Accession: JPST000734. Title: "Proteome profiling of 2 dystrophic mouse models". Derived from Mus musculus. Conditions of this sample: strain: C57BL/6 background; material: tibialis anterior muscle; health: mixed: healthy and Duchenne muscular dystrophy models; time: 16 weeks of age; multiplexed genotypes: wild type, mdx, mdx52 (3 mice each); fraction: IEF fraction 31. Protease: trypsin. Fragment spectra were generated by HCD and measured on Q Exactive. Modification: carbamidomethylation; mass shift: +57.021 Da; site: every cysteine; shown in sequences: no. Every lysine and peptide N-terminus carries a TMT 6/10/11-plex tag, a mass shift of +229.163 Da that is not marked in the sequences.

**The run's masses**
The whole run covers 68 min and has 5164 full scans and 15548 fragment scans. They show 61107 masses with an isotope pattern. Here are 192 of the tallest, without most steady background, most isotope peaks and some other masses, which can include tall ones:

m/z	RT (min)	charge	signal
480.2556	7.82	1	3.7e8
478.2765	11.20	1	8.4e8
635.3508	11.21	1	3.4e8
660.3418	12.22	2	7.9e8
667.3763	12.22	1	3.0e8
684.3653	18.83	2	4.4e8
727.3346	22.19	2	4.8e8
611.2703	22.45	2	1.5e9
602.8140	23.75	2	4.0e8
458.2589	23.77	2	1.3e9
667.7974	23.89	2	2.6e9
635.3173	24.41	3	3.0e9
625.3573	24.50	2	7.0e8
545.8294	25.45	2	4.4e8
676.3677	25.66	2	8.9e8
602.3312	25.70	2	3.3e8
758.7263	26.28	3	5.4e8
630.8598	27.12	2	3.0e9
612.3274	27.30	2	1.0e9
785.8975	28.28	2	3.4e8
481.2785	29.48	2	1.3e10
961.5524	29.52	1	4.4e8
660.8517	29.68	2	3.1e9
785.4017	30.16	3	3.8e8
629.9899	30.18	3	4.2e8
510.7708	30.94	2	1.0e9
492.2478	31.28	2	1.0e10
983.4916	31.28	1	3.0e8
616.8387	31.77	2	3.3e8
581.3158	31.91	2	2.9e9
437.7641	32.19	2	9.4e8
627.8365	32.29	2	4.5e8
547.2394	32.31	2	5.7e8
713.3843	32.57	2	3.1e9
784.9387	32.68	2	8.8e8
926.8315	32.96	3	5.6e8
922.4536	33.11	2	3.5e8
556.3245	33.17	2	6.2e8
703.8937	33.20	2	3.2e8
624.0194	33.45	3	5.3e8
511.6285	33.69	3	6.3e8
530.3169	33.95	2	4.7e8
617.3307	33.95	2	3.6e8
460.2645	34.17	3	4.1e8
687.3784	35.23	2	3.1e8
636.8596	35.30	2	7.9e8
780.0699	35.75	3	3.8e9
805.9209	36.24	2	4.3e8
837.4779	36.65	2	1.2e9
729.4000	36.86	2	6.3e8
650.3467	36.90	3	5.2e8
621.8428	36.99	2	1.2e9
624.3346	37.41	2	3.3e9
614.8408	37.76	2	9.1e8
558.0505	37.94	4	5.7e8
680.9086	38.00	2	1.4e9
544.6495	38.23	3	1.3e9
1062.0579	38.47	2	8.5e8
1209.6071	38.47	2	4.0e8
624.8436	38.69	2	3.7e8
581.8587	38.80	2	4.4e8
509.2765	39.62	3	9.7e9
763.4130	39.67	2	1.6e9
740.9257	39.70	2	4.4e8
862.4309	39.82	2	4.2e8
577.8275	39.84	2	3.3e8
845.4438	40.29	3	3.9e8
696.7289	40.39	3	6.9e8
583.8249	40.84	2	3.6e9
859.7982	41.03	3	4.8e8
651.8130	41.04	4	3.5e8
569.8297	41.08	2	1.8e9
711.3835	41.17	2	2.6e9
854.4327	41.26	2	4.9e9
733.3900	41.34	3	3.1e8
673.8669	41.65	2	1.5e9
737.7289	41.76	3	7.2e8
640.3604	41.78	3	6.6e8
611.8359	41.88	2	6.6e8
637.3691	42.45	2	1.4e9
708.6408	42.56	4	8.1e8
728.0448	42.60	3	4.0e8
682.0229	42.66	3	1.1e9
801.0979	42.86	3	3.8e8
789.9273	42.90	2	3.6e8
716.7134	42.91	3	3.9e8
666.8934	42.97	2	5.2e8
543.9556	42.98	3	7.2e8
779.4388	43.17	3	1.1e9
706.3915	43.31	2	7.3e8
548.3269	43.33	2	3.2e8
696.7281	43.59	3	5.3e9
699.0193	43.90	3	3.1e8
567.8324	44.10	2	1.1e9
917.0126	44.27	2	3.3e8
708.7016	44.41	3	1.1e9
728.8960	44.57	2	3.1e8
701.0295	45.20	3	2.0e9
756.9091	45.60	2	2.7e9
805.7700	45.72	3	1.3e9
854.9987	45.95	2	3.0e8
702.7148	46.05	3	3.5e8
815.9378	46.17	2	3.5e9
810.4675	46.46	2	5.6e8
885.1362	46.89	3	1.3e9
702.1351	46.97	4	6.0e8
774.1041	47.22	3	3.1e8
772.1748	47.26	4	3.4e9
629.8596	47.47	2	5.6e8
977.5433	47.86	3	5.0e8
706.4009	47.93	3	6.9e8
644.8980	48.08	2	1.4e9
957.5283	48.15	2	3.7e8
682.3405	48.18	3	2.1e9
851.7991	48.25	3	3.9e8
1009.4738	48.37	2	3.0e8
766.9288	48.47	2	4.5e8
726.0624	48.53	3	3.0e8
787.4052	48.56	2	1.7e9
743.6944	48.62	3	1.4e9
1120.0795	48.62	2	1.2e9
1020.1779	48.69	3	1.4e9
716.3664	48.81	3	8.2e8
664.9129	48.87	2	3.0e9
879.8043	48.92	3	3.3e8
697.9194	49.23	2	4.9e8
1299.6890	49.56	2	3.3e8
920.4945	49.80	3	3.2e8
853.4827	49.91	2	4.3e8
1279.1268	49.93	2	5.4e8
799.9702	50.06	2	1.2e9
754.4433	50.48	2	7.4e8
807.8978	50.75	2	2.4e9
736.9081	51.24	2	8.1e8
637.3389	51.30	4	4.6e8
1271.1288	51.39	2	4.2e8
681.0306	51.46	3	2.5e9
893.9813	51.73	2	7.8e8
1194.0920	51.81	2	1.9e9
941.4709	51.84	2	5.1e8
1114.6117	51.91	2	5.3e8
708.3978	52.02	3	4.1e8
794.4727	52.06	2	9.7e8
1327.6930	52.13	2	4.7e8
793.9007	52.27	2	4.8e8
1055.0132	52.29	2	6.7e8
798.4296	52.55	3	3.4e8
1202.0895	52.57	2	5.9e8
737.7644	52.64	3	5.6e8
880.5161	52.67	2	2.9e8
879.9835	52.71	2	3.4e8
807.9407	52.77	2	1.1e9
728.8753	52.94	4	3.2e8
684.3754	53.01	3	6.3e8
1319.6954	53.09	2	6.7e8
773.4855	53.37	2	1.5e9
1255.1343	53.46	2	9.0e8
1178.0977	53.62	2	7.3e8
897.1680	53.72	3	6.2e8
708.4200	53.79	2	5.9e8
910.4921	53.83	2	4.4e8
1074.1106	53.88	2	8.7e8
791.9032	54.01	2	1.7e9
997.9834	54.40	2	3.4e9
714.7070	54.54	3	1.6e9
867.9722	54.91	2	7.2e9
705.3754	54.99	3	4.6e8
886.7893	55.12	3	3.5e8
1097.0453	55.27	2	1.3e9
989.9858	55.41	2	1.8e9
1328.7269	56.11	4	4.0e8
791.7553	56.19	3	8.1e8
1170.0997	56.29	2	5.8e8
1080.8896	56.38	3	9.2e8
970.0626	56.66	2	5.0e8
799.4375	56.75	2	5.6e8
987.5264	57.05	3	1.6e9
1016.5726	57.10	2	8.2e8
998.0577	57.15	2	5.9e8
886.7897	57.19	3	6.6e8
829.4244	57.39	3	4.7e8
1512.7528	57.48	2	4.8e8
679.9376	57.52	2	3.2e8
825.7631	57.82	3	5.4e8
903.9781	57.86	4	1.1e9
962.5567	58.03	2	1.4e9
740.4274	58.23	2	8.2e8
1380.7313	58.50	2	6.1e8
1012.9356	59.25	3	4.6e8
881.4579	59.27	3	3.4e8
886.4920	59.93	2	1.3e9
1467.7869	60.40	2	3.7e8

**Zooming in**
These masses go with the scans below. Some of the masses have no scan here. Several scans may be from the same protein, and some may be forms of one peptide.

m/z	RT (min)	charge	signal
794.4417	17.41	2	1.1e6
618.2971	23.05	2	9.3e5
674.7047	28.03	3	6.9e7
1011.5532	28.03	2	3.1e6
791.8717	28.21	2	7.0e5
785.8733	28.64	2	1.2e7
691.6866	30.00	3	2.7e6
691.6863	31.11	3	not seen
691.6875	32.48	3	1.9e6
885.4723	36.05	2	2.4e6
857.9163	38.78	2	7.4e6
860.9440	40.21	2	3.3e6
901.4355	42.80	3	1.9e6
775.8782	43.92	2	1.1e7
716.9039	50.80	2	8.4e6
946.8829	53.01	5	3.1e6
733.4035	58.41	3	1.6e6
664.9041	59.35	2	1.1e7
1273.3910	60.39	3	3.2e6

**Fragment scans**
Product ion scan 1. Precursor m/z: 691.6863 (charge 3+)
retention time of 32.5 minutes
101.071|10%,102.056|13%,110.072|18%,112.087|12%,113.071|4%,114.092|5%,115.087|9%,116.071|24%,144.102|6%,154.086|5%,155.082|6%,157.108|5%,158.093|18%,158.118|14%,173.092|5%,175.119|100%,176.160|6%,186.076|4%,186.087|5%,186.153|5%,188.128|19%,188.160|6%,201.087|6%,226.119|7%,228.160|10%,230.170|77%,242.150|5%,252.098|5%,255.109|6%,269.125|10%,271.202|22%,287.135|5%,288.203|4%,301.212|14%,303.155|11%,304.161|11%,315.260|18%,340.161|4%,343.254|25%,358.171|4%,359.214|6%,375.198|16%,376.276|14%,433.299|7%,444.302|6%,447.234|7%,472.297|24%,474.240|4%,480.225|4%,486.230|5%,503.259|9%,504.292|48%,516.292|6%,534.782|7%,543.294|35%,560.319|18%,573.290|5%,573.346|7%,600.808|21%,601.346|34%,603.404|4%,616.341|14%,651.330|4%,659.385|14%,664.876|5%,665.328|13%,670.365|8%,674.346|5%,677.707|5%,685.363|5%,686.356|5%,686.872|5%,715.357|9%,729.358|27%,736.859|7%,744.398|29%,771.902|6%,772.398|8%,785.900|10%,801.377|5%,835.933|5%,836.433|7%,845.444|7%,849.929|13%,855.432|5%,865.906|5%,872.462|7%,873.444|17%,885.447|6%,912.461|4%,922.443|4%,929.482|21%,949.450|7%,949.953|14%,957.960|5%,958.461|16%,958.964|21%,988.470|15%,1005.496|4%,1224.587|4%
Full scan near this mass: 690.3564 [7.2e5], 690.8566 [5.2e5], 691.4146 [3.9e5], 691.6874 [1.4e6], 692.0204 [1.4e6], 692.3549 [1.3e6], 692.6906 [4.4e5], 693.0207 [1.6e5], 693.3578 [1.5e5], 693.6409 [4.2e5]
Peak labels:
| m/z | ion |
|---|---|
| 175.119 | y(1) +R |
| 304.161 | y(2) +E |
| 375.198 | y(3) +A |
| 503.259 | y(4) +Q |
| 616.341 | y(5) +L |
| 744.398 | y(6) +Q |
| 872.462 | y(7) +Q |
| 929.482 | y(8) +G |
| 543.294 | y(9)++ +R |
| 600.808 | y(10)++ +D |
| 736.859 | y(12)++ +EE(+14.02) |
| 801.377 | y(13)++ +E |
| 865.906 | y(14)++ +E |
| 343.254 | b(1) +L |
| 472.297 | b(2) +E |
| 601.346 | b(3) +E |
| 873.444 | b(5) +EE(+14.02) |
| 988.470 | b(6) +D |
| 665.328 | b(9)++ +RGQ |
| 729.358 | b(10)++ +Q |
| 785.900 | b(11)++ +L |
| 849.929 | b(12)++ +Q |
| 885.447 | b(13)++ +A |
| 157.108 | y(1)-H2O |
| 158.093 | y(1)-NH3 |
| 287.135 | y(2)-NH3 |
| 358.171 | y(3)-NH3 |
| 486.230 | y(4)-NH3 |
| 912.461 | y(8)-NH3 |
| 534.782 | y(9)-NH3++ |
| 855.432 | b(5)-H2O |
| 315.260 | a(1) |
| 444.302 | a(2) |
| 573.346 | a(3) |
| 845.444 | a(5) |
| 173.092 | internal AE-CO |
| 186.087 | internal GQ |
| 201.087 | internal AE |
| 242.150 | internal QL |
| 101.071 | immonium Q |
| 102.056 | immonium E |
| 112.087 | immonium R-NH3 |
| 230.170 | tag ion |
Best match: LEEEE(+14.02)DRGQQLQAER
Probability correct: 50%
Runners-up: LEEE(+14.02)EDRGQQLQAER (prob. 35%)
The fragments leave the site open.

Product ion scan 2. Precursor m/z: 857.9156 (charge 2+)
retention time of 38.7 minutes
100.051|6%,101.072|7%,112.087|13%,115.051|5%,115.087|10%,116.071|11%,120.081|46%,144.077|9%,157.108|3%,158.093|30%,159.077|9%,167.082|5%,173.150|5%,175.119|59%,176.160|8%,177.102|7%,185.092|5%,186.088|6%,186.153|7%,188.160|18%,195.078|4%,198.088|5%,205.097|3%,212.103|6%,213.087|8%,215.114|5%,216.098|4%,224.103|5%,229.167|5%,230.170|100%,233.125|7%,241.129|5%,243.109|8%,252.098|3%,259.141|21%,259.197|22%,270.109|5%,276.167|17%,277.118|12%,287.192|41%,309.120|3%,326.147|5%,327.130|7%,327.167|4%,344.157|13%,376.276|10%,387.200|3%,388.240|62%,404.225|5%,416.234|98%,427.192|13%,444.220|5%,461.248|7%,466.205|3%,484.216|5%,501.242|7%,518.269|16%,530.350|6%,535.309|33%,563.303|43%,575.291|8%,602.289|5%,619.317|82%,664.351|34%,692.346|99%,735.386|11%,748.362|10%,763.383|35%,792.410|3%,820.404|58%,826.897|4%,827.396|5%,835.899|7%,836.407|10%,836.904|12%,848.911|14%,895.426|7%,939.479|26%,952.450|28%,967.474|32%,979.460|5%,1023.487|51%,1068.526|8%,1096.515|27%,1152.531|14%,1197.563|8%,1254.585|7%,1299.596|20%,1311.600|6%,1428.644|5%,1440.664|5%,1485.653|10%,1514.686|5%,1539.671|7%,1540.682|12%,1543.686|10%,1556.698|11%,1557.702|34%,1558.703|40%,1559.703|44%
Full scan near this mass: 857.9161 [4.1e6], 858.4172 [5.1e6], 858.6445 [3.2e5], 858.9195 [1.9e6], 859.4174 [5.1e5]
Peak labels:
| m/z | ion |
|---|---|
| 175.119 | y(1) +R |
| 276.167 | y(2) +T |
| 404.225 | y(3) +Q |
| 461.248 | y(4) +G |
| 518.269 | y(5) +G |
| 619.317 | y(6) +T |
| 748.362 | y(7) +E |
| 895.426 | y(8) +F |
| 952.450 | y(9) +G |
| 1023.487 | y(10) +A |
| 1152.531 | y(11) +E |
| 1299.596 | y(12) +F |
| 1428.644 | y(13) +E |
| 287.192 | b(1) +G |
| 416.234 | b(2) +E |
| 563.303 | b(3) +F |
| 692.346 | b(4) +E |
| 763.383 | b(5) +A |
| 820.404 | b(6) +G |
| 967.474 | b(7) +F |
| 1096.515 | b(8) +E |
| 1197.563 | b(9) +T |
| 1254.585 | b(10) +G |
| 1311.600 | b(11) +G |
| 157.108 | y(1)-H2O |
| 158.093 | y(1)-NH3 |
| 259.141 | y(2)-NH3 |
| 387.200 | y(3)-NH3 |
| 444.220 | y(4)-NH3 |
| 501.242 | y(5)-NH3 |
| 602.289 | y(6)-NH3 |
| 259.197 | a(1) |
| 388.240 | a(2) |
| 535.309 | a(3) |
| 664.351 | a(4) |
| 735.386 | a(5) |
| 792.410 | a(6) |
| 939.479 | a(7) |
| 1068.526 | a(8) |
| 848.911 | prec-H2O++ |
| 115.051 | internal GG |
| 159.077 | internal TG |
| 177.102 | internal GF-CO |
| 186.088 | internal GQ |
| 198.088 | internal TGG-H2O |
| 205.097 | internal GF |
| 216.098 | internal TGG |
| 243.109 | internal GGQ |
| 277.118 | internal EF |
| 344.157 | internal TGGQ |
| 101.072 | immonium Q |
| 112.087 | immonium R-NH3 |
| 120.081 | immonium F |
| 230.170 | tag ion |
Best match: GEFEAGFETGGQTR
Probability correct: 99%

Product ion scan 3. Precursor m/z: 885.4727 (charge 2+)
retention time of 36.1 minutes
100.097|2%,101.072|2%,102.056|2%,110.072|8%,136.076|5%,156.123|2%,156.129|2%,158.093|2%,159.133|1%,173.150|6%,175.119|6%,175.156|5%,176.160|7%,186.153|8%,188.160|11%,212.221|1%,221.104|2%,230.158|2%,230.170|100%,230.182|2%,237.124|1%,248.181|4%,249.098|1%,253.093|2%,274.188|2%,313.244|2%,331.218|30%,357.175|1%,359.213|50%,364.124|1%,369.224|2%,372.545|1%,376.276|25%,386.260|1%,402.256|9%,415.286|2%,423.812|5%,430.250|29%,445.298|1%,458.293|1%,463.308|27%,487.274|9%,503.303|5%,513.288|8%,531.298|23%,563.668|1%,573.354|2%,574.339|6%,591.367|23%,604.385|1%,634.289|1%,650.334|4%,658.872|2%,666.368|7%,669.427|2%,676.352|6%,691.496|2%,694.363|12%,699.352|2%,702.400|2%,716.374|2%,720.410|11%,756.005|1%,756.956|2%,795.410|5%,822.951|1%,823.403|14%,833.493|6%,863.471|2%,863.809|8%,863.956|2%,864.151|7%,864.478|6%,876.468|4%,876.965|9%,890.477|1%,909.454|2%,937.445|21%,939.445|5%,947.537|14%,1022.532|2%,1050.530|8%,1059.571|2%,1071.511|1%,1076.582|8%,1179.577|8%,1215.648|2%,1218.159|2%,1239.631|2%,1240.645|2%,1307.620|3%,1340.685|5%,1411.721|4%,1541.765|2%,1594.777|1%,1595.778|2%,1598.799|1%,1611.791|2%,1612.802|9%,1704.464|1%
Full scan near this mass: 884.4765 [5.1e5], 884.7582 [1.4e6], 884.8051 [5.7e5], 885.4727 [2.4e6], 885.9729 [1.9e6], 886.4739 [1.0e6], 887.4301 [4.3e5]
Peak labels:
| m/z | ion |
|---|---|
| 376.276 | y(1) +K |
| 463.308 | y(2) +S |
| 591.367 | y(3) +Q |
| 720.410 | y(4) +E |
| 833.493 | y(5) +L |
| 947.537 | y(6) +N |
| 1076.582 | y(7) +E |
| 1239.631 | y(8) +Y |
| 1340.685 | y(9) +T |
| 1411.721 | y(10) +A |
| 359.213 | b(1) +E |
| 430.250 | b(2) +A |
| 531.298 | b(3) +T |
| 694.363 | b(4) +Y |
| 823.403 | b(5) +E |
| 937.445 | b(6) +N |
| 1050.530 | b(7) +L |
| 1179.577 | b(8) +E |
| 445.298 | y(2)-H2O |
| 573.354 | y(3)-H2O |
| 574.339 | y(3)-NH3 |
| 702.400 | y(4)-H2O |
| 513.288 | b(3)-H2O |
| 676.352 | b(4)-H2O |
| 331.218 | a(1) |
| 402.256 | a(2) |
| 503.303 | a(3) |
| 666.368 | a(4) |
| 795.410 | a(5) |
| 909.454 | a(6) |
| 1022.532 | a(7) |
| 876.468 | prec-H2O++ |
| 876.965 | prec-NH3++ |
| 357.175 | internal ENL |
| 101.072 | immonium Q |
| 102.056 | immonium E |
| 136.076 | immonium Y |
| 230.170 | tag ion |
| 1240.645 | y(8) isotope |
Best match: EATYENLEQSK
Probability correct: 99%

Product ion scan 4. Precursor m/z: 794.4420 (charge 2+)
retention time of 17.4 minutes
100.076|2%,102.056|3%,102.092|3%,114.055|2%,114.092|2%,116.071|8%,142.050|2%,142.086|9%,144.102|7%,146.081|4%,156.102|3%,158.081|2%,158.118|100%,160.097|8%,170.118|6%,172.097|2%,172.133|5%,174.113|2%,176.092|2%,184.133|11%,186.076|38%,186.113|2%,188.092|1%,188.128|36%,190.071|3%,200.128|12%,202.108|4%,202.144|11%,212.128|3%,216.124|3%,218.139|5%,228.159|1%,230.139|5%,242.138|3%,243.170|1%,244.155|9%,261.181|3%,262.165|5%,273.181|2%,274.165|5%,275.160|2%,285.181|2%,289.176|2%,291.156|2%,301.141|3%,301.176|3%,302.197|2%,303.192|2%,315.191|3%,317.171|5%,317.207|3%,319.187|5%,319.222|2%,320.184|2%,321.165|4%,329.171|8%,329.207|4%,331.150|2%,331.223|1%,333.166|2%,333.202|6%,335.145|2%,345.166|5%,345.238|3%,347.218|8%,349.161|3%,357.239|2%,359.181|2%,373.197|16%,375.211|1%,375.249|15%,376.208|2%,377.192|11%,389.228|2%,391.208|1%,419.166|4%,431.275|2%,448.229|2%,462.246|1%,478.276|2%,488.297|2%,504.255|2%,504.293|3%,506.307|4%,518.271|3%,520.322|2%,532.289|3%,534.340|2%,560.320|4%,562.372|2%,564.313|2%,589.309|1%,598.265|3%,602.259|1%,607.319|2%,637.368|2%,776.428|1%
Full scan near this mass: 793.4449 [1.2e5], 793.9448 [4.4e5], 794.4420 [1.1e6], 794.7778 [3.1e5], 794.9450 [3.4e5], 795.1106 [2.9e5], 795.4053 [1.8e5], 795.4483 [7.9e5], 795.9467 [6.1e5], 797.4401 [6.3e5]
Peak labels: none
Best match: not identified

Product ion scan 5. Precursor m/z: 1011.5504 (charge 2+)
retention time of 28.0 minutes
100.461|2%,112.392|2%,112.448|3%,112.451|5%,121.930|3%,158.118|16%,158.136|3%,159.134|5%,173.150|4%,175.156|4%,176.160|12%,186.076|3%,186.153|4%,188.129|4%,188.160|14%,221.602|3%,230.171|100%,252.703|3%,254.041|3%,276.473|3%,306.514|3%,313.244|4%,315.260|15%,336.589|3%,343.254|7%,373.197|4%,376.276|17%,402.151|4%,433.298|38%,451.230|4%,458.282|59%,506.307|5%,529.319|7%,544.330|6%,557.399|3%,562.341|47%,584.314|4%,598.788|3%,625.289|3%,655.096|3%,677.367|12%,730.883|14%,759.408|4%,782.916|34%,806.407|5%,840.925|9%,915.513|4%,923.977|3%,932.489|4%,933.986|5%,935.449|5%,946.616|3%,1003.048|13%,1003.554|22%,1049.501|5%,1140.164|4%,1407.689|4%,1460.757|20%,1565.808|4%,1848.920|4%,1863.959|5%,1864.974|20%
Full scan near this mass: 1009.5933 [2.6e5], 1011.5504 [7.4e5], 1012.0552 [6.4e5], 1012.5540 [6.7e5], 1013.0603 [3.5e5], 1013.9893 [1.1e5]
Peak labels:
| m/z | ion |
|---|---|
| 376.276 | y(1) +K |
| 433.298 | y(2) +G |
| 562.341 | y(3) +E |
| 677.367 | y(4) +D |
| 806.407 | y(5) +E |
| 935.449 | y(6) +E |
| 1049.501 | y(7) +N |
| 782.916 | y(10)++ +ASK |
| 343.254 | b(1) +I |
| 458.282 | b(2) +D |
| 529.319 | b(3) +A |
| 544.330 | b(6)++ +SKN |
| 1460.757 | b(9) +EED |
| 730.883 | b(9)++ |
| 315.260 | a(1) |
| 1003.048 | prec-NH3++ |
| 230.171 | tag ion |
| 1003.554 | prec-NH3++ isotope |
Best match: IDASKNEEDEGK
Probability correct: 99%

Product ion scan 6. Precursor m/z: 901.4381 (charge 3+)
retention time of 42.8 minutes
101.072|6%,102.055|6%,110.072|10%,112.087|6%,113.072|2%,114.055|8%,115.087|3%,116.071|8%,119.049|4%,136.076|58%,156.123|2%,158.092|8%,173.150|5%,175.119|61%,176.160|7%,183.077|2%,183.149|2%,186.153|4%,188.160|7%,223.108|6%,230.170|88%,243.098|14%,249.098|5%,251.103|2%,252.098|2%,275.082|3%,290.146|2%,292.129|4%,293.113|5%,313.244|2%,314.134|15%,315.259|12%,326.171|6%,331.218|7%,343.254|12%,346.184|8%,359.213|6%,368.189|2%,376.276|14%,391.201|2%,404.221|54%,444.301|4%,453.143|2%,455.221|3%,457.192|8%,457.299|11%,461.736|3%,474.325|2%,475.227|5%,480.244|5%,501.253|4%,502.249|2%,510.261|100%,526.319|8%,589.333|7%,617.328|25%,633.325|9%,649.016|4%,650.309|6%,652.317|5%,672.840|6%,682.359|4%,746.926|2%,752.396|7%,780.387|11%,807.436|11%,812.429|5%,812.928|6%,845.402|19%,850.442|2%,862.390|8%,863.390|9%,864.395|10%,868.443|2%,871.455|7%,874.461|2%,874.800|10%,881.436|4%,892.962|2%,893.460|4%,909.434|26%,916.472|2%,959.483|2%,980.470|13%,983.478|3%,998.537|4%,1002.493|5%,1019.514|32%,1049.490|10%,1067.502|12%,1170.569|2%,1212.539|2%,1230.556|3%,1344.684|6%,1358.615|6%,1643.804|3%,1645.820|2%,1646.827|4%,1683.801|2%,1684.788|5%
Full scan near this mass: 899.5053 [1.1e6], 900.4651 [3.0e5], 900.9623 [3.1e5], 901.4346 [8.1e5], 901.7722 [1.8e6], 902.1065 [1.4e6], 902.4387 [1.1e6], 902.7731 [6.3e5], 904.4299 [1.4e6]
Peak labels:
| m/z | ion |
|---|---|
| 175.119 | y(1) +R |
| 290.146 | y(2) +D |
| 807.436 | y(4) +KC |
| 404.221 | y(4)++ |
| 461.736 | y(5)++ +D |
| 1019.514 | y(6) +P |
| 510.261 | y(6)++ |
| 1344.684 | y(9) +PLD |
| 672.840 | y(9)++ |
| 343.254 | b(1) +I |
| 457.299 | b(2) +N |
| 617.328 | b(3) +C |
| 780.387 | b(4) +Y |
| 909.434 | b(5) +E |
| 980.470 | b(6) +A |
| 1067.502 | b(7) +S |
| 1230.556 | b(8) +Y |
| 1358.615 | b(9) +Q |
| 1683.801 | b(12) +PLD |
| 158.092 | y(1)-NH3 |
| 1002.493 | y(6)-NH3 |
| 501.253 | y(6)-H2O++ |
| 1049.490 | b(7)-H2O |
| 315.259 | a(1) |
| 589.333 | a(3) |
| 752.396 | a(4) |
| 881.436 | a(5) |
| 223.108 | internal SY-CO |
| 251.103 | internal SY |
| 275.082 | internal NC |
| 292.129 | internal YQ |
| 293.113 | internal YE |
| 326.171 | internal PLD |
| 453.143 | internal CYE |
| 633.325 | internal DKC |
| 845.402 | internal PDKCD |
| 101.072 | immonium Q |
| 102.055 | immonium E |
| 112.087 | immonium R-NH3 |
| 136.076 | immonium Y |
| 230.170 | tag ion |
Best match: INCYEASYQPLDPDKCDR
Probability correct: 99%

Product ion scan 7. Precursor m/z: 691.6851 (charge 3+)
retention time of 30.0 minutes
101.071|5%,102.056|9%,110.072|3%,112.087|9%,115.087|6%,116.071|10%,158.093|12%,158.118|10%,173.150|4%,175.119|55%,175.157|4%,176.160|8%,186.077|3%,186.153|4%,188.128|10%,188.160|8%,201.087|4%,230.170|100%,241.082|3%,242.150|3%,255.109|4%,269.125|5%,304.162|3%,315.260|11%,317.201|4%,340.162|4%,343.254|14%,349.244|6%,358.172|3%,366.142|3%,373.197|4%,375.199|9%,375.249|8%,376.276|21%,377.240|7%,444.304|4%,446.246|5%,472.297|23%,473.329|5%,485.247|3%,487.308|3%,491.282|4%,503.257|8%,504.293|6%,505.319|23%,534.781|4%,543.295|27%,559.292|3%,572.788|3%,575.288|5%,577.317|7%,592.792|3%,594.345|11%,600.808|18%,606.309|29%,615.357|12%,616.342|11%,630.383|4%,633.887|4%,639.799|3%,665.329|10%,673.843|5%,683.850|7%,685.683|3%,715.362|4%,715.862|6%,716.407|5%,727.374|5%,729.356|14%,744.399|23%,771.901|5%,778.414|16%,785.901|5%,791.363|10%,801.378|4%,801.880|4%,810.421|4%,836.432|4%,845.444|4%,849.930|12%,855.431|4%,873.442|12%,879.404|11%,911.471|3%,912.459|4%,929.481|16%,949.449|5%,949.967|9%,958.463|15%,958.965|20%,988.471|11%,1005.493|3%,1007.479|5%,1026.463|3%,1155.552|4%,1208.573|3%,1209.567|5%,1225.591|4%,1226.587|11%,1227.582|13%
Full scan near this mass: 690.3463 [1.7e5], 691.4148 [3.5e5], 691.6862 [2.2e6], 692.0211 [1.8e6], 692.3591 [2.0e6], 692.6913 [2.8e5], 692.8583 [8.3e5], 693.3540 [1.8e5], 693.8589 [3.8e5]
Peak labels:
| m/z | ion |
|---|---|
| 175.119 | y(1) +R |
| 304.162 | y(2) +E |
| 375.199 | y(3) +A |
| 503.257 | y(4) +Q |
| 616.342 | y(5) +L |
| 929.481 | y(8) +GQQ |
| 543.295 | y(9)++ +R |
| 600.808 | y(10)++ +D |
| 801.378 | y(13)++ +E(+14.02)EE |
| 343.254 | b(1) +L |
| 472.297 | b(2) +E |
| 615.357 | b(3) +E(+14.02) |
| 744.399 | b(4) +E |
| 873.442 | b(5) +E |
| 988.471 | b(6) +D |
| 572.788 | b(7)++ +R |
| 665.329 | b(9)++ +GQ |
| 729.356 | b(10)++ +Q |
| 785.901 | b(11)++ +L |
| 849.930 | b(12)++ +Q |
| 949.967 | b(14)++ +AE |
| 158.093 | y(1)-NH3 |
| 358.172 | y(3)-NH3 |
| 485.247 | y(4)-H2O |
| 727.374 | y(6)-NH3 |
| 911.471 | y(8)-H2O |
| 912.459 | y(8)-NH3 |
| 534.781 | y(9)-NH3++ |
| 855.431 | b(5)-H2O |
| 592.792 | b(8)-NH3++ |
| 315.260 | a(1) |
| 444.304 | a(2) |
| 716.407 | a(4) |
| 845.444 | a(5) |
| 685.683 | prec-H2O+++ |
| 101.071 | immonium Q |
| 102.056 | immonium E |
| 112.087 | immonium R-NH3 |
| 230.170 | tag ion |
| 801.880 | y(13)++ isotope |
Best match: LEE(+14.02)EEDRGQQLQAER
Probability correct: 85%
Runners-up: none of these (prob. 15%)

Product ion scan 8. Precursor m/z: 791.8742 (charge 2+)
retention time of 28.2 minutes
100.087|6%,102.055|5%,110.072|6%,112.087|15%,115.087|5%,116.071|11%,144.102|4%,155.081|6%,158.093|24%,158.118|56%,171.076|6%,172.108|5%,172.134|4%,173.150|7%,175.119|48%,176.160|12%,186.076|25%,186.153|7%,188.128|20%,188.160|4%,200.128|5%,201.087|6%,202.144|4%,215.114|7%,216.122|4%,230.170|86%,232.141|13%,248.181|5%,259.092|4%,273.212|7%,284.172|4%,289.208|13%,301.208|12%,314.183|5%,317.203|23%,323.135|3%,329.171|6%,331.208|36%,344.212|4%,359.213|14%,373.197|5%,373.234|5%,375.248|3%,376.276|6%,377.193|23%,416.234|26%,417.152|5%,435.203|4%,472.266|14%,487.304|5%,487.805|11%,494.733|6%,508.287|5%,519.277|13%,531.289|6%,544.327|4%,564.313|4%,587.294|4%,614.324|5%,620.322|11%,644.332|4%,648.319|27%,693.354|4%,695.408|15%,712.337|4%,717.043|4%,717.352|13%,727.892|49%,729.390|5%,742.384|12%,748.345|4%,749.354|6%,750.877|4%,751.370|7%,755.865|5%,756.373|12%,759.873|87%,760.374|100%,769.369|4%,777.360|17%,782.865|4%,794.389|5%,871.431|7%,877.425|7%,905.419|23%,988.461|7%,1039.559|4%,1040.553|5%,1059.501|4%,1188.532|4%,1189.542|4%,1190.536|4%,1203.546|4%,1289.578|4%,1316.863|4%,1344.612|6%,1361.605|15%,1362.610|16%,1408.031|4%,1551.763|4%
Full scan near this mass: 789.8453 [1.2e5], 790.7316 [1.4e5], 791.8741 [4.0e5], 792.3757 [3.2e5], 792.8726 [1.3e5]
Peak labels:
| m/z | ion |
|---|---|
| 175.119 | y(1) +R |
| 232.141 | y(2) +G |
| 331.208 | y(3) +V |
| 531.289 | y(5) +AE |
| 317.203 | b(1) +S |
| 519.277 | b(2) +W(+15.99) |
| 648.319 | b(3) +E |
| 777.360 | b(4) +E |
| 905.419 | b(5) +Q |
| 158.093 | y(1)-NH3 |
| 215.114 | y(2)-NH3 |
| 314.183 | y(3)-NH3 |
| 614.324 | y(6)-CH4SO |
| 742.384 | y(7)-CH4SO |
| 871.431 | y(8)-CH4SO |
| 988.461 | b(6)-CH4SO |
| 1059.501 | b(7)-CH4SO |
| 1188.532 | b(8)-CH4SO |
| 289.208 | a(1) |
| 620.322 | a(3) |
| 877.425 | a(5) |
| 759.873 | prec-CH4SO++ |
| 782.865 | prec-H2O++ |
| 102.055 | immonium E |
| 112.087 | immonium R-NH3 |
| 230.170 | tag ion |
| 760.374 | prec-CH4SO++ isotope |
| 1189.542 | b(8)-CH4SO isotope |
| 1190.536 | b(8)-CH4SO 2nd isotope |
Best match: SW(+15.99)EEQM(+15.99)AEVGR
Probability correct: 90%

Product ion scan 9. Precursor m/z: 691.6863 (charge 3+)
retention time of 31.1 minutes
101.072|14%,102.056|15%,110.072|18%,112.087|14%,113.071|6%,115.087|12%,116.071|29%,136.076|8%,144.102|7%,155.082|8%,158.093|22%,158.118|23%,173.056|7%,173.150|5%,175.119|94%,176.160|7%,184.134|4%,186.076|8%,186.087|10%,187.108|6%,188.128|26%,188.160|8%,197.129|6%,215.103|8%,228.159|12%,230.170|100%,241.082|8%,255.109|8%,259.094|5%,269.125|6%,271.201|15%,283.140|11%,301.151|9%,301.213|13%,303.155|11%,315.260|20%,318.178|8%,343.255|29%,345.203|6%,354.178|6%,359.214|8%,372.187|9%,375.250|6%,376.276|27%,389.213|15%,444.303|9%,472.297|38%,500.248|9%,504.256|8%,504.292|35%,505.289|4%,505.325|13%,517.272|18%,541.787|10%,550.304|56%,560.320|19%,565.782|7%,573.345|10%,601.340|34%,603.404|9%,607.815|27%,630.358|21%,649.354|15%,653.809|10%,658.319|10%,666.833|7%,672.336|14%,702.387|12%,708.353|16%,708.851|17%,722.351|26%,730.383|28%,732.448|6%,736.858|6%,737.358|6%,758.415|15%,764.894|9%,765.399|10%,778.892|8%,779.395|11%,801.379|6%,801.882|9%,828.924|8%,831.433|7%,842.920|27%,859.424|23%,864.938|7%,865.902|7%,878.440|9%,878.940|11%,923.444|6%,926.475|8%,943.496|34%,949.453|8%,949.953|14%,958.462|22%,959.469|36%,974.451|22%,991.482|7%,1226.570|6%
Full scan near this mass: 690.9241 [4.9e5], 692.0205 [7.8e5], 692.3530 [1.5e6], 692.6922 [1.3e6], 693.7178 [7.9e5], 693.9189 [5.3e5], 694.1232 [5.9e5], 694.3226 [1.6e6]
Same precursor as scan 7. A modification may sit on another residue here, which would move the fragments between the two sites. The peaks in common include scan 7's b(1), b(2), y(1) and y(13)++.
Peak labels:
| m/z | ion |
|---|---|
| 175.119 | y(1) +R |
| 318.178 | y(2) +E(+14.02) |
| 389.213 | y(3) +A |
| 517.272 | y(4) +Q |
| 630.358 | y(5) +L |
| 758.415 | y(6) +Q |
| 943.496 | y(8) +GQ |
| 550.304 | y(9)++ +R |
| 607.815 | y(10)++ +D |
| 672.336 | y(11)++ +E |
| 736.858 | y(12)++ +E |
| 801.379 | y(13)++ +E |
| 865.902 | y(14)++ +E |
| 343.255 | b(1) +L |
| 472.297 | b(2) +E |
| 601.340 | b(3) +E |
| 730.383 | b(4) +E |
| 859.424 | b(5) +E |
| 974.451 | b(6) +D |
| 565.782 | b(7)++ +R |
| 658.319 | b(9)++ +GQ |
| 722.351 | b(10)++ +Q |
| 778.892 | b(11)++ +L |
| 842.920 | b(12)++ +Q |
| 878.440 | b(13)++ +A |
| 158.093 | y(1)-NH3 |
| 301.151 | y(2)-NH3 |
| 372.187 | y(3)-NH3 |
| 500.248 | y(4)-NH3 |
| 926.475 | y(8)-NH3 |
| 541.787 | y(9)-NH3++ |
| 315.260 | a(1) |
| 444.303 | a(2) |
| 573.345 | a(3) |
| 702.387 | a(4) |
| 831.433 | a(5) |
| 186.087 | internal GQ |
| 187.108 | internal AE(+14.02)-CO |
| 215.103 | internal AE(+14.02) |
| 241.082 | internal EE-H2O |
| 259.094 | internal EE |
| 101.072 | immonium Q |
| 102.056 | immonium E |
| 112.087 | immonium R-NH3 |
| 230.170 | tag ion |
| 737.358 | y(12)++ isotope |
| 779.395 | b(11)++ isotope |
| 801.882 | y(13)++ isotope |
| 878.940 | b(13)++ isotope |
Best match: LEEEEDRGQQLQAE(+14.02)R
Probability correct: 90%

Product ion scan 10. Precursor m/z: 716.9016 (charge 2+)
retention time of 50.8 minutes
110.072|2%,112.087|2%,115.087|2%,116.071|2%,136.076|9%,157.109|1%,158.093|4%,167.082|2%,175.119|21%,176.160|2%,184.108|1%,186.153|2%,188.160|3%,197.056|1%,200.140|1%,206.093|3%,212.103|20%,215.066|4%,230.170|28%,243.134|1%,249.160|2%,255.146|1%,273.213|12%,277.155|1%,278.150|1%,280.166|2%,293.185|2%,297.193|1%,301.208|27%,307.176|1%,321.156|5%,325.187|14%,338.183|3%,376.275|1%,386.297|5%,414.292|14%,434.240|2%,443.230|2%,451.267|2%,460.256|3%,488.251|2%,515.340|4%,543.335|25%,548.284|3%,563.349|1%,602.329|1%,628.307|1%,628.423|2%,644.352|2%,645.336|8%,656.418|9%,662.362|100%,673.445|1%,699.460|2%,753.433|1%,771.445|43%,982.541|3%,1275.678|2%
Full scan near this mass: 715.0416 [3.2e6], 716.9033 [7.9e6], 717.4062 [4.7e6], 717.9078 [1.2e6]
Peak labels:
| m/z | ion |
|---|---|
| 175.119 | y(1) +R |
| 338.183 | y(2) +Y |
| 451.267 | y(3) +L |
| 662.362 | y(5) +PN |
| 301.208 | b(1) +A |
| 414.292 | b(2) +L |
| 543.335 | b(3) +E |
| 656.418 | b(4) +L |
| 771.445 | b(5) +D |
| 982.541 | b(7) +PN |
| 157.109 | y(1)-H2O |
| 158.093 | y(1)-NH3 |
| 321.156 | y(2)-NH3 |
| 434.240 | y(3)-NH3 |
| 548.284 | y(4)-NH3 |
| 645.336 | y(5)-NH3 |
| 753.433 | b(5)-H2O |
| 273.213 | a(1) |
| 386.297 | a(2) |
| 515.340 | a(3) |
| 628.423 | a(4) |
| 184.108 | internal PN-CO |
| 212.103 | internal PN |
| 243.134 | internal LE |
| 249.160 | internal LY-CO |
| 277.155 | internal LY |
| 325.187 | internal PNL |
| 488.251 | internal PNLY |
| 112.087 | immonium R-NH3 |
| 136.076 | immonium Y |
| 230.170 | tag ion |
Best match: ALELDPNLYR
Probability correct: 99%

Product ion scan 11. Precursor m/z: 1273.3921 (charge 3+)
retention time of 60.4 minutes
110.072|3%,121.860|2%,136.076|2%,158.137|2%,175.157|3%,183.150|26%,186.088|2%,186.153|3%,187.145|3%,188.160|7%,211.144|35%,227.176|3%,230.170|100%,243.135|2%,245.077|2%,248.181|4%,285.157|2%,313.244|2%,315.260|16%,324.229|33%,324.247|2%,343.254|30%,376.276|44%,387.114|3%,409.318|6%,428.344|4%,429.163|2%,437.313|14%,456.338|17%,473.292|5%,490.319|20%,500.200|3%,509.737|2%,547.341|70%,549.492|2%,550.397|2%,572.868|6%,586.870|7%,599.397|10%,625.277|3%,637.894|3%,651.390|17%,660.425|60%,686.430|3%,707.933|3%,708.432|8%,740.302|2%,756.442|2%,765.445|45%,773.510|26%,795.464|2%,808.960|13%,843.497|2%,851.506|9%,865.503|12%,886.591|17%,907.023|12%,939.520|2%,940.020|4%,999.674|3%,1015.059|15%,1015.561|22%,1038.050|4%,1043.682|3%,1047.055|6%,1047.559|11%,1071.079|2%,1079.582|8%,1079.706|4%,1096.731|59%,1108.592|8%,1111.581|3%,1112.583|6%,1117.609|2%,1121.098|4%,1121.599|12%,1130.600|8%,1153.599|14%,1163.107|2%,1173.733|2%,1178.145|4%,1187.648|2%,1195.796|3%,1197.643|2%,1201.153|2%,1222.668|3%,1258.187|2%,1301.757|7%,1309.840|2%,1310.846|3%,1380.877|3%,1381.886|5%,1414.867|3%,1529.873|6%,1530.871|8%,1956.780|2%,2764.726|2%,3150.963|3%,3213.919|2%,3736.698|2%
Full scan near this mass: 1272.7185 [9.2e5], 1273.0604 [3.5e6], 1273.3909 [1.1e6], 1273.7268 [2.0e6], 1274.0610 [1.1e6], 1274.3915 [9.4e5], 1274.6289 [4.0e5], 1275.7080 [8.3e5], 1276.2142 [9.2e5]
Peak labels:
| m/z | ion |
|---|---|
| 376.276 | y(1) +K |
| 490.319 | y(2) +N |
| 547.341 | y(3) +G |
| 660.425 | y(4) +L |
| 773.510 | y(5) +I |
| 886.591 | y(6) +L |
| 999.674 | y(7) +I |
| 1096.731 | y(8) +P |
| 1195.796 | y(9) +V |
| 1309.840 | y(10) +N |
| 1380.877 | y(11) +A |
| 1121.599 | y(26)+++ |
| 343.254 | b(1) +L |
| 456.338 | b(2) +L |
| 940.020 | b(12)++ |
| 473.292 | y(2)-NH3 |
| 1079.706 | y(8)-NH3 |
| 315.260 | a(1) |
| 428.344 | a(2) |
| 285.157 | internal ANV |
| 324.229 | internal PIL |
| 437.313 | internal PILI |
| 550.397 | internal PILIL |
| 230.170 | tag ion |
Best match: LLESKEELDSLM(+31.99)TDETIANVPILILGNK
Probability correct: 80%
Runners-up: none of these (prob. 20%)

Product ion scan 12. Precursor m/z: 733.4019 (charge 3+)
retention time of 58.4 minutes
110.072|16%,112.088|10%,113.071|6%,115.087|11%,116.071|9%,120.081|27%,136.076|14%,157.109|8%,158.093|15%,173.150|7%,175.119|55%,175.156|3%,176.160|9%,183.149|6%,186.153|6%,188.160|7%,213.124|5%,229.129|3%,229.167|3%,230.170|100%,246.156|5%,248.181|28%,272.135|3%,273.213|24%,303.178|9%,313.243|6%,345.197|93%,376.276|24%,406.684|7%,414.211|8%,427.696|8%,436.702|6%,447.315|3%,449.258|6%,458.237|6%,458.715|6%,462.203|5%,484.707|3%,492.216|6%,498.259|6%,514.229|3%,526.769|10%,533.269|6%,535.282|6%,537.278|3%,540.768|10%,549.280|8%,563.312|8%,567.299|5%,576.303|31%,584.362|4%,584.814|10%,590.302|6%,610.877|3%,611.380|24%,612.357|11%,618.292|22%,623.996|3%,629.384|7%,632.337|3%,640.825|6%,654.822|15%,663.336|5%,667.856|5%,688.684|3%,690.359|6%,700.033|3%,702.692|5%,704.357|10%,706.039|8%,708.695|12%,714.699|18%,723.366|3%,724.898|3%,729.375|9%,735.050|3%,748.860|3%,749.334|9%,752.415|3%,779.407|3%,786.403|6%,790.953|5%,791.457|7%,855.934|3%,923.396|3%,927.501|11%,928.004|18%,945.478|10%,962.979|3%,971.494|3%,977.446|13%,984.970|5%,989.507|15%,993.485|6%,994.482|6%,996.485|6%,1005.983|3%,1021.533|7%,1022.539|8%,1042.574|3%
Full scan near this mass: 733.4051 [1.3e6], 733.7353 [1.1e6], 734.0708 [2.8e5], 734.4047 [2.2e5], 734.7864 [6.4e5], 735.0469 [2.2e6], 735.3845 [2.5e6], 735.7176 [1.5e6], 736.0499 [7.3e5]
Peak labels:
| m/z | ion |
|---|---|
| 175.119 | y(1) +R |
| 537.278 | y(4) +TFN |
| 611.380 | y(8)++ |
| 790.953 | y(11)++ +MID |
| 927.501 | y(14)++ +ASD |
| 345.197 | b(1) +N(+0.98) |
| 618.292 | b(4) +ASD |
| 749.334 | b(5) +M |
| 977.446 | b(7) +ID |
| 667.856 | b(8)++ +K |
| 157.109 | y(1)-H2O |
| 158.093 | y(1)-NH3 |
| 272.135 | y(2)-NH3 |
| 590.302 | a(4) |
| 112.088 | immonium R-NH3 |
| 120.081 | immonium F |
| 230.170 | tag ion |
| 791.457 | y(11)++ isotope |
| 928.004 | y(14)++ isotope |
Best match: N(+0.98)ASDMIDKLTLTFNR
Probability correct: 99%

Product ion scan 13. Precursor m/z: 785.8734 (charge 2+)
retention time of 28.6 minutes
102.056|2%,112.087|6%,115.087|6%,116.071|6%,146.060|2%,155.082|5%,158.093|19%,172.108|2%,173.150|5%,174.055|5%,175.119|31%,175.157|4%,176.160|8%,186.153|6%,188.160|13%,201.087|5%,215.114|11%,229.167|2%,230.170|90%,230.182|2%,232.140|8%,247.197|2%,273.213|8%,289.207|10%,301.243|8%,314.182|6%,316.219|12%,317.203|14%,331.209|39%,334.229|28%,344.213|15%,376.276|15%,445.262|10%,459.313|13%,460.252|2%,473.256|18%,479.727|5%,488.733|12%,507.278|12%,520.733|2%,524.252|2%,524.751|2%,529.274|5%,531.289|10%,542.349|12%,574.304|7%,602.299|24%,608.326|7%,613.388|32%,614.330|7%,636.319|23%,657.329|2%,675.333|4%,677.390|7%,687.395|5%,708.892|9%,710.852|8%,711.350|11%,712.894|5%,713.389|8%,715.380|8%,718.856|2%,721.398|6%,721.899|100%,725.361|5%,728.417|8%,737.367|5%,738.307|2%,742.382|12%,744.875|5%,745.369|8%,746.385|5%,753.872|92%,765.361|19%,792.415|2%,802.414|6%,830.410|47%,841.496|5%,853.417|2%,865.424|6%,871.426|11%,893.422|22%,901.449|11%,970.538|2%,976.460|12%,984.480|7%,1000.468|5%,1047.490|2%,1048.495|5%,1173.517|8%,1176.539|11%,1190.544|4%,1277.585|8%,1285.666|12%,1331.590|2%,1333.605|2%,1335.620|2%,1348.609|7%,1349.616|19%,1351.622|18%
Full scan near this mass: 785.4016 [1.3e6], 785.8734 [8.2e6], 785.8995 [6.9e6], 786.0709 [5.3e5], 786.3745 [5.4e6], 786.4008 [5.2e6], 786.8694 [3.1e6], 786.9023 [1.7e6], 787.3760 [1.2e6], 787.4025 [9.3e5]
Relative to scan 8, this peptide measures about 12.00 Da lighter. Recurring here: scan 8's b(1), y(1), y(2), y(3) and y(5). Shifted by that mass: that scan's b(2) to 507.278, b(3) to 636.319, b(4) to 765.361, b(5) to 893.422.
Peak labels:
| m/z | ion |
|---|---|
| 175.119 | y(1) +R |
| 232.140 | y(2) +G |
| 331.209 | y(3) +V |
| 460.252 | y(4) +E |
| 531.289 | y(5) +A |
| 317.203 | b(1) +S |
| 507.278 | b(2) +W(+3.99) |
| 636.319 | b(3) +E |
| 765.361 | b(4) +E |
| 893.422 | b(5) +Q |
| 158.093 | y(1)-NH3 |
| 215.114 | y(2)-NH3 |
| 314.182 | y(3)-NH3 |
| 614.330 | y(6)-CH4SO |
| 742.382 | y(7)-CH4SO |
| 871.426 | y(8)-CH4SO |
| 1000.468 | y(9)-CH4SO |
| 1190.544 | y(10)-CH4SO |
| 976.460 | b(6)-CH4SO |
| 1047.490 | b(7)-CH4SO |
| 1176.539 | b(8)-CH4SO |
| 289.207 | a(1) |
| 608.326 | a(3) |
| 737.367 | a(4) |
| 865.424 | a(5) |
| 753.872 | prec-CH4SO++ |
| 102.056 | immonium E |
| 112.087 | immonium R-NH3 |
| 230.170 | tag ion |
Best match: SW(+3.99)EEQM(+15.99)AEVGR
Probability correct: 90%

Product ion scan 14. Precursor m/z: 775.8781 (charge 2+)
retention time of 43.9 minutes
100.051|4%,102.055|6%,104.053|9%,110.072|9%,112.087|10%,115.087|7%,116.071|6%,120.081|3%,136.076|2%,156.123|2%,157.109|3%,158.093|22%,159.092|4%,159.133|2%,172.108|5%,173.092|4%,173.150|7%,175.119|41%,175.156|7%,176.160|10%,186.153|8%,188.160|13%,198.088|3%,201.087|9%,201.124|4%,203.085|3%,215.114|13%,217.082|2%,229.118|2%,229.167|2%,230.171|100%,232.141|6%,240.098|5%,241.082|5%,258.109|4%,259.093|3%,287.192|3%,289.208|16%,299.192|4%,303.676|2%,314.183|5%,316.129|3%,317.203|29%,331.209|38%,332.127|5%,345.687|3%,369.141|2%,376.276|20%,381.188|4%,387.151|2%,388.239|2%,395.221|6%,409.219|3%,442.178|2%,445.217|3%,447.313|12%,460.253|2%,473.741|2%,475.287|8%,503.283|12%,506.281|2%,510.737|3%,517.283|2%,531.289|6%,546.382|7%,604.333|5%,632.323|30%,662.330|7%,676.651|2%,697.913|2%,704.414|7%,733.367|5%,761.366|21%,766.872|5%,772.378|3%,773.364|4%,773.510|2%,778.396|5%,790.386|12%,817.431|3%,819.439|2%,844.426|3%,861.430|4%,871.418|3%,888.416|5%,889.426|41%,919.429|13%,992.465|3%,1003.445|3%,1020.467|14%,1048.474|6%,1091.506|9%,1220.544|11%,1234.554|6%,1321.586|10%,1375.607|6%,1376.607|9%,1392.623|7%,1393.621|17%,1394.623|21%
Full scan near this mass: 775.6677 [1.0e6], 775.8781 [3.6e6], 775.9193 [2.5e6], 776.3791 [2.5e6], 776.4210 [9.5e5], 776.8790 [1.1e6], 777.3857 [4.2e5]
Against scan 8, the neutral mass is about 31.99 Da lighter. Recurring here: that scan's b(1), y(1), y(2), y(3) and y(5).
Peak labels:
| m/z | ion |
|---|---|
| 175.119 | y(1) +R |
| 232.141 | y(2) +G |
| 331.209 | y(3) +V |
| 460.253 | y(4) +E |
| 531.289 | y(5) +A |
| 662.330 | y(6) +M |
| 790.386 | y(7) +Q |
| 919.429 | y(8) +E |
| 1048.474 | y(9) +E |
| 1234.554 | y(10) +W |
| 317.203 | b(1) +S |
| 503.283 | b(2) +W |
| 632.323 | b(3) +E |
| 761.366 | b(4) +E |
| 889.426 | b(5) +Q |
| 1020.467 | b(6) +M |
| 1091.506 | b(7) +A |
| 1220.544 | b(8) +E |
| 157.109 | y(1)-H2O |
| 158.093 | y(1)-NH3 |
| 215.114 | y(2)-NH3 |
| 314.183 | y(3)-NH3 |
| 772.378 | y(7)-H2O |
| 773.364 | y(7)-NH3 |
| 871.418 | b(5)-H2O |
| 1003.445 | b(6)-NH3 |
| 289.208 | a(1) |
| 475.287 | a(2) |
| 604.333 | a(3) |
| 861.430 | a(5) |
| 766.872 | prec-H2O++ |
| 173.092 | internal AE-CO |
| 201.087 | internal AE |
| 201.124 | internal EV-CO |
| 203.085 | internal MA |
| 229.118 | internal EV |
| 240.098 | internal EQ-H2O |
| 241.082 | internal EE-H2O |
| 258.109 | internal EQ |
| 259.093 | internal EE |
| 316.129 | internal WE |
| 332.127 | internal MAE |
| 369.141 | internal EEQ-H2O |
| 387.151 | internal EEQ |
| 102.055 | immonium E |
| 104.053 | immonium M |
| 112.087 | immonium R-NH3 |
| 159.092 | immonium W |
| 230.171 | tag ion |
Best match: SWEEQMAEVGR
Probability correct: 99%

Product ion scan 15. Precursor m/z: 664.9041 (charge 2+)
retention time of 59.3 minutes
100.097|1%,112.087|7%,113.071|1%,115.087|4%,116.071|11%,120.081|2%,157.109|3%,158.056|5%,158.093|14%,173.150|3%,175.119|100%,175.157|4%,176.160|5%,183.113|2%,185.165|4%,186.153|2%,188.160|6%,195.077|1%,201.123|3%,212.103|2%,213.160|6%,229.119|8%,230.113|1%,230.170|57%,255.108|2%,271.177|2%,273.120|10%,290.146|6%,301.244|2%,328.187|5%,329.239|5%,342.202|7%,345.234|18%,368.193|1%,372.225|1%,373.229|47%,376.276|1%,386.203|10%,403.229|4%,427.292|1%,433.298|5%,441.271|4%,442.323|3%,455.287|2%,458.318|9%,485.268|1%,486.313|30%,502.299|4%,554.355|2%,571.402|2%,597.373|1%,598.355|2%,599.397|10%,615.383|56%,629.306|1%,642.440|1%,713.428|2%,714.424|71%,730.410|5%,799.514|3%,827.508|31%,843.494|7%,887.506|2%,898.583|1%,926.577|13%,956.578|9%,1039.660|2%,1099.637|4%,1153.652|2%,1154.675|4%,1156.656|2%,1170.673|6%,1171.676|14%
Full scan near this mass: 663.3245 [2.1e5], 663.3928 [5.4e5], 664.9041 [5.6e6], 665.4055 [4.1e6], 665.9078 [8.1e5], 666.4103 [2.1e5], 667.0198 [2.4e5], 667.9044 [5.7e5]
Peak labels:
| m/z | ion |
|---|---|
| 175.119 | y(1) +R |
| 290.146 | y(2) +D |
| 403.229 | y(3) +L |
| 502.299 | y(4) +V |
| 615.383 | y(5) +L |
| 730.410 | y(6) +D |
| 843.494 | y(7) +I |
| 956.578 | y(8) +I |
| 373.229 | b(1) +E(+14.02) |
| 486.313 | b(2) +I |
| 599.397 | b(3) +I |
| 714.424 | b(4) +D |
| 827.508 | b(5) +L |
| 926.577 | b(6) +V |
| 1039.660 | b(7) +L |
| 157.109 | y(1)-H2O |
| 158.093 | y(1)-NH3 |
| 273.120 | y(2)-NH3 |
| 386.203 | y(3)-NH3 |
| 485.268 | y(4)-NH3 |
| 597.373 | y(5)-H2O |
| 598.355 | y(5)-NH3 |
| 345.234 | a(1) |
| 458.318 | a(2) |
| 571.402 | a(3) |
| 799.514 | a(5) |
| 898.583 | a(6) |
| 185.165 | internal LV-CO |
| 201.123 | internal ID-CO |
| 213.160 | internal LV |
| 229.119 | internal ID |
| 328.187 | internal DLV |
| 342.202 | internal IID |
| 441.271 | internal IDLV |
| 455.287 | internal IIDL |
| 112.087 | immonium R-NH3 |
| 230.170 | tag ion |
Best match: E(+14.02)IIDLVLDR
Probability correct: 90%

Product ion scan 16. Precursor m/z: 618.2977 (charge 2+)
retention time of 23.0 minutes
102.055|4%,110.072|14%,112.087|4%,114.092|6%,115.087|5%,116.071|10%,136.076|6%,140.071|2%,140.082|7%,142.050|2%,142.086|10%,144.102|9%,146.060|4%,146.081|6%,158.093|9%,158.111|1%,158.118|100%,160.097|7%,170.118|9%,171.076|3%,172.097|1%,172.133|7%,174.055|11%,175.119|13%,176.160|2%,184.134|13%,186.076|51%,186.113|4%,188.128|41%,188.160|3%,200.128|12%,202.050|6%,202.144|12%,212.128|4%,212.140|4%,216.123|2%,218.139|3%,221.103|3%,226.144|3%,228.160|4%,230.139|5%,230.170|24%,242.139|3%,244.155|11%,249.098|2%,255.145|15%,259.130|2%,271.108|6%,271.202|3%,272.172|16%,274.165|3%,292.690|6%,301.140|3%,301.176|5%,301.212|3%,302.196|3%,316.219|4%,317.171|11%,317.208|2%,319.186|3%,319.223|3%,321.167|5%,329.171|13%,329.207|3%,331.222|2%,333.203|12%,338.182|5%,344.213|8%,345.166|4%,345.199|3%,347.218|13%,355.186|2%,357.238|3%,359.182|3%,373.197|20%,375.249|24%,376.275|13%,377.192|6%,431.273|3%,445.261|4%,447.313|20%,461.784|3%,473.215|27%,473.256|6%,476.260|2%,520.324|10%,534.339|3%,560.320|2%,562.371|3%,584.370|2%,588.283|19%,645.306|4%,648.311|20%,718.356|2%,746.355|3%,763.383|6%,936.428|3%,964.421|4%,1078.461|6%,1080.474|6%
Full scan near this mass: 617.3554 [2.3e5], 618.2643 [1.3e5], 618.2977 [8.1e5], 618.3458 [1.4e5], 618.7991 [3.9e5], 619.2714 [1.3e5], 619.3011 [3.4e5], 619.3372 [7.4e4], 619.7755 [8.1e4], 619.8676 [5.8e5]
Peak labels:
| m/z | ion |
|---|---|
| 175.119 | y(1) +R |
| 272.172 | y(2) +P |
| 648.311 | y(5) +GTW(+31.99) |
| 344.213 | b(1) +N |
| 473.256 | b(2) +E |
| 588.283 | b(3) +D |
| 645.306 | b(4) +G |
| 746.355 | b(5) +T |
| 964.421 | b(6) +W(+31.99) |
| 158.093 | y(1)-NH3 |
| 255.145 | y(2)-NH3 |
| 473.215 | y(3)-NH3 |
| 316.219 | a(1) |
| 445.261 | a(2) |
| 718.356 | a(5) |
| 936.428 | a(6) |
| 102.055 | immonium E |
| 112.087 | immonium R-NH3 |
| 230.170 | tag ion |
Best match: NEDGTW(+31.99)PR
Probability correct: 90%

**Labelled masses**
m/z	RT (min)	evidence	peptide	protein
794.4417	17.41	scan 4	unlabelled	-
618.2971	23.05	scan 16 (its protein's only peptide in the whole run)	NEDGTW(+31.99)PR	Usp15 (or a close relative) (rests on one peptide)
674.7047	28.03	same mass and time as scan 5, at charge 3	IDASKNEEDEGK	Hnrnpd
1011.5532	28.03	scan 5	IDASKNEEDEGK	Hnrnpd
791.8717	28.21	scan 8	SW(+15.99)EEQM(+15.99)AEVGR	Tfam
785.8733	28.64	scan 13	SW(+3.99)EEQM(+15.99)AEVGR	Tfam
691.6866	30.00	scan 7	LEE(+14.02)EEDRGQQLQAER	a variant or close relative of Myh11
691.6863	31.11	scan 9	LEEEEDRGQQLQAE(+14.02)R	a variant or close relative of Myh11
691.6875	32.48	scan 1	LEEEE(+14.02)DRGQQLQAER (site uncertain)	a variant or close relative of Myh11
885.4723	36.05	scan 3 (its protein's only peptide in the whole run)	EATYENLEQSK	Mia2 (rests on one peptide)
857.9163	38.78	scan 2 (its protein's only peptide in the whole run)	GEFEAGFETGGQTR	Hbs1l (rests on one peptide)
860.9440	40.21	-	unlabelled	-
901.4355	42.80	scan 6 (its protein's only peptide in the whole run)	INCYEASYQPLDPDKCDR	Pfkfb3 (rests on one peptide)
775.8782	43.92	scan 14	SWEEQMAEVGR	Tfam
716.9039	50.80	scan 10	ALELDPNLYR	Myh11 (or a close relative)
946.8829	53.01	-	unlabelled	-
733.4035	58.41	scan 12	N(+0.98)ASDMIDKLTLTFNR	Atp5f1c
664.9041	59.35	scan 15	E(+14.02)IIDLVLDR	Tuba1a (or a close relative)
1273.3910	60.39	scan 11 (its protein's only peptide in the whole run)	LLESKEELDSLM(+31.99)TDETIANVPILILGNK (uncertain)	Sar1b, if the peptide is right (rests on one peptide)

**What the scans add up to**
- Scans 1, 7, 9 and 10: 2 peptides of Myosin-11 (Myh11, O08638) or of its close relatives.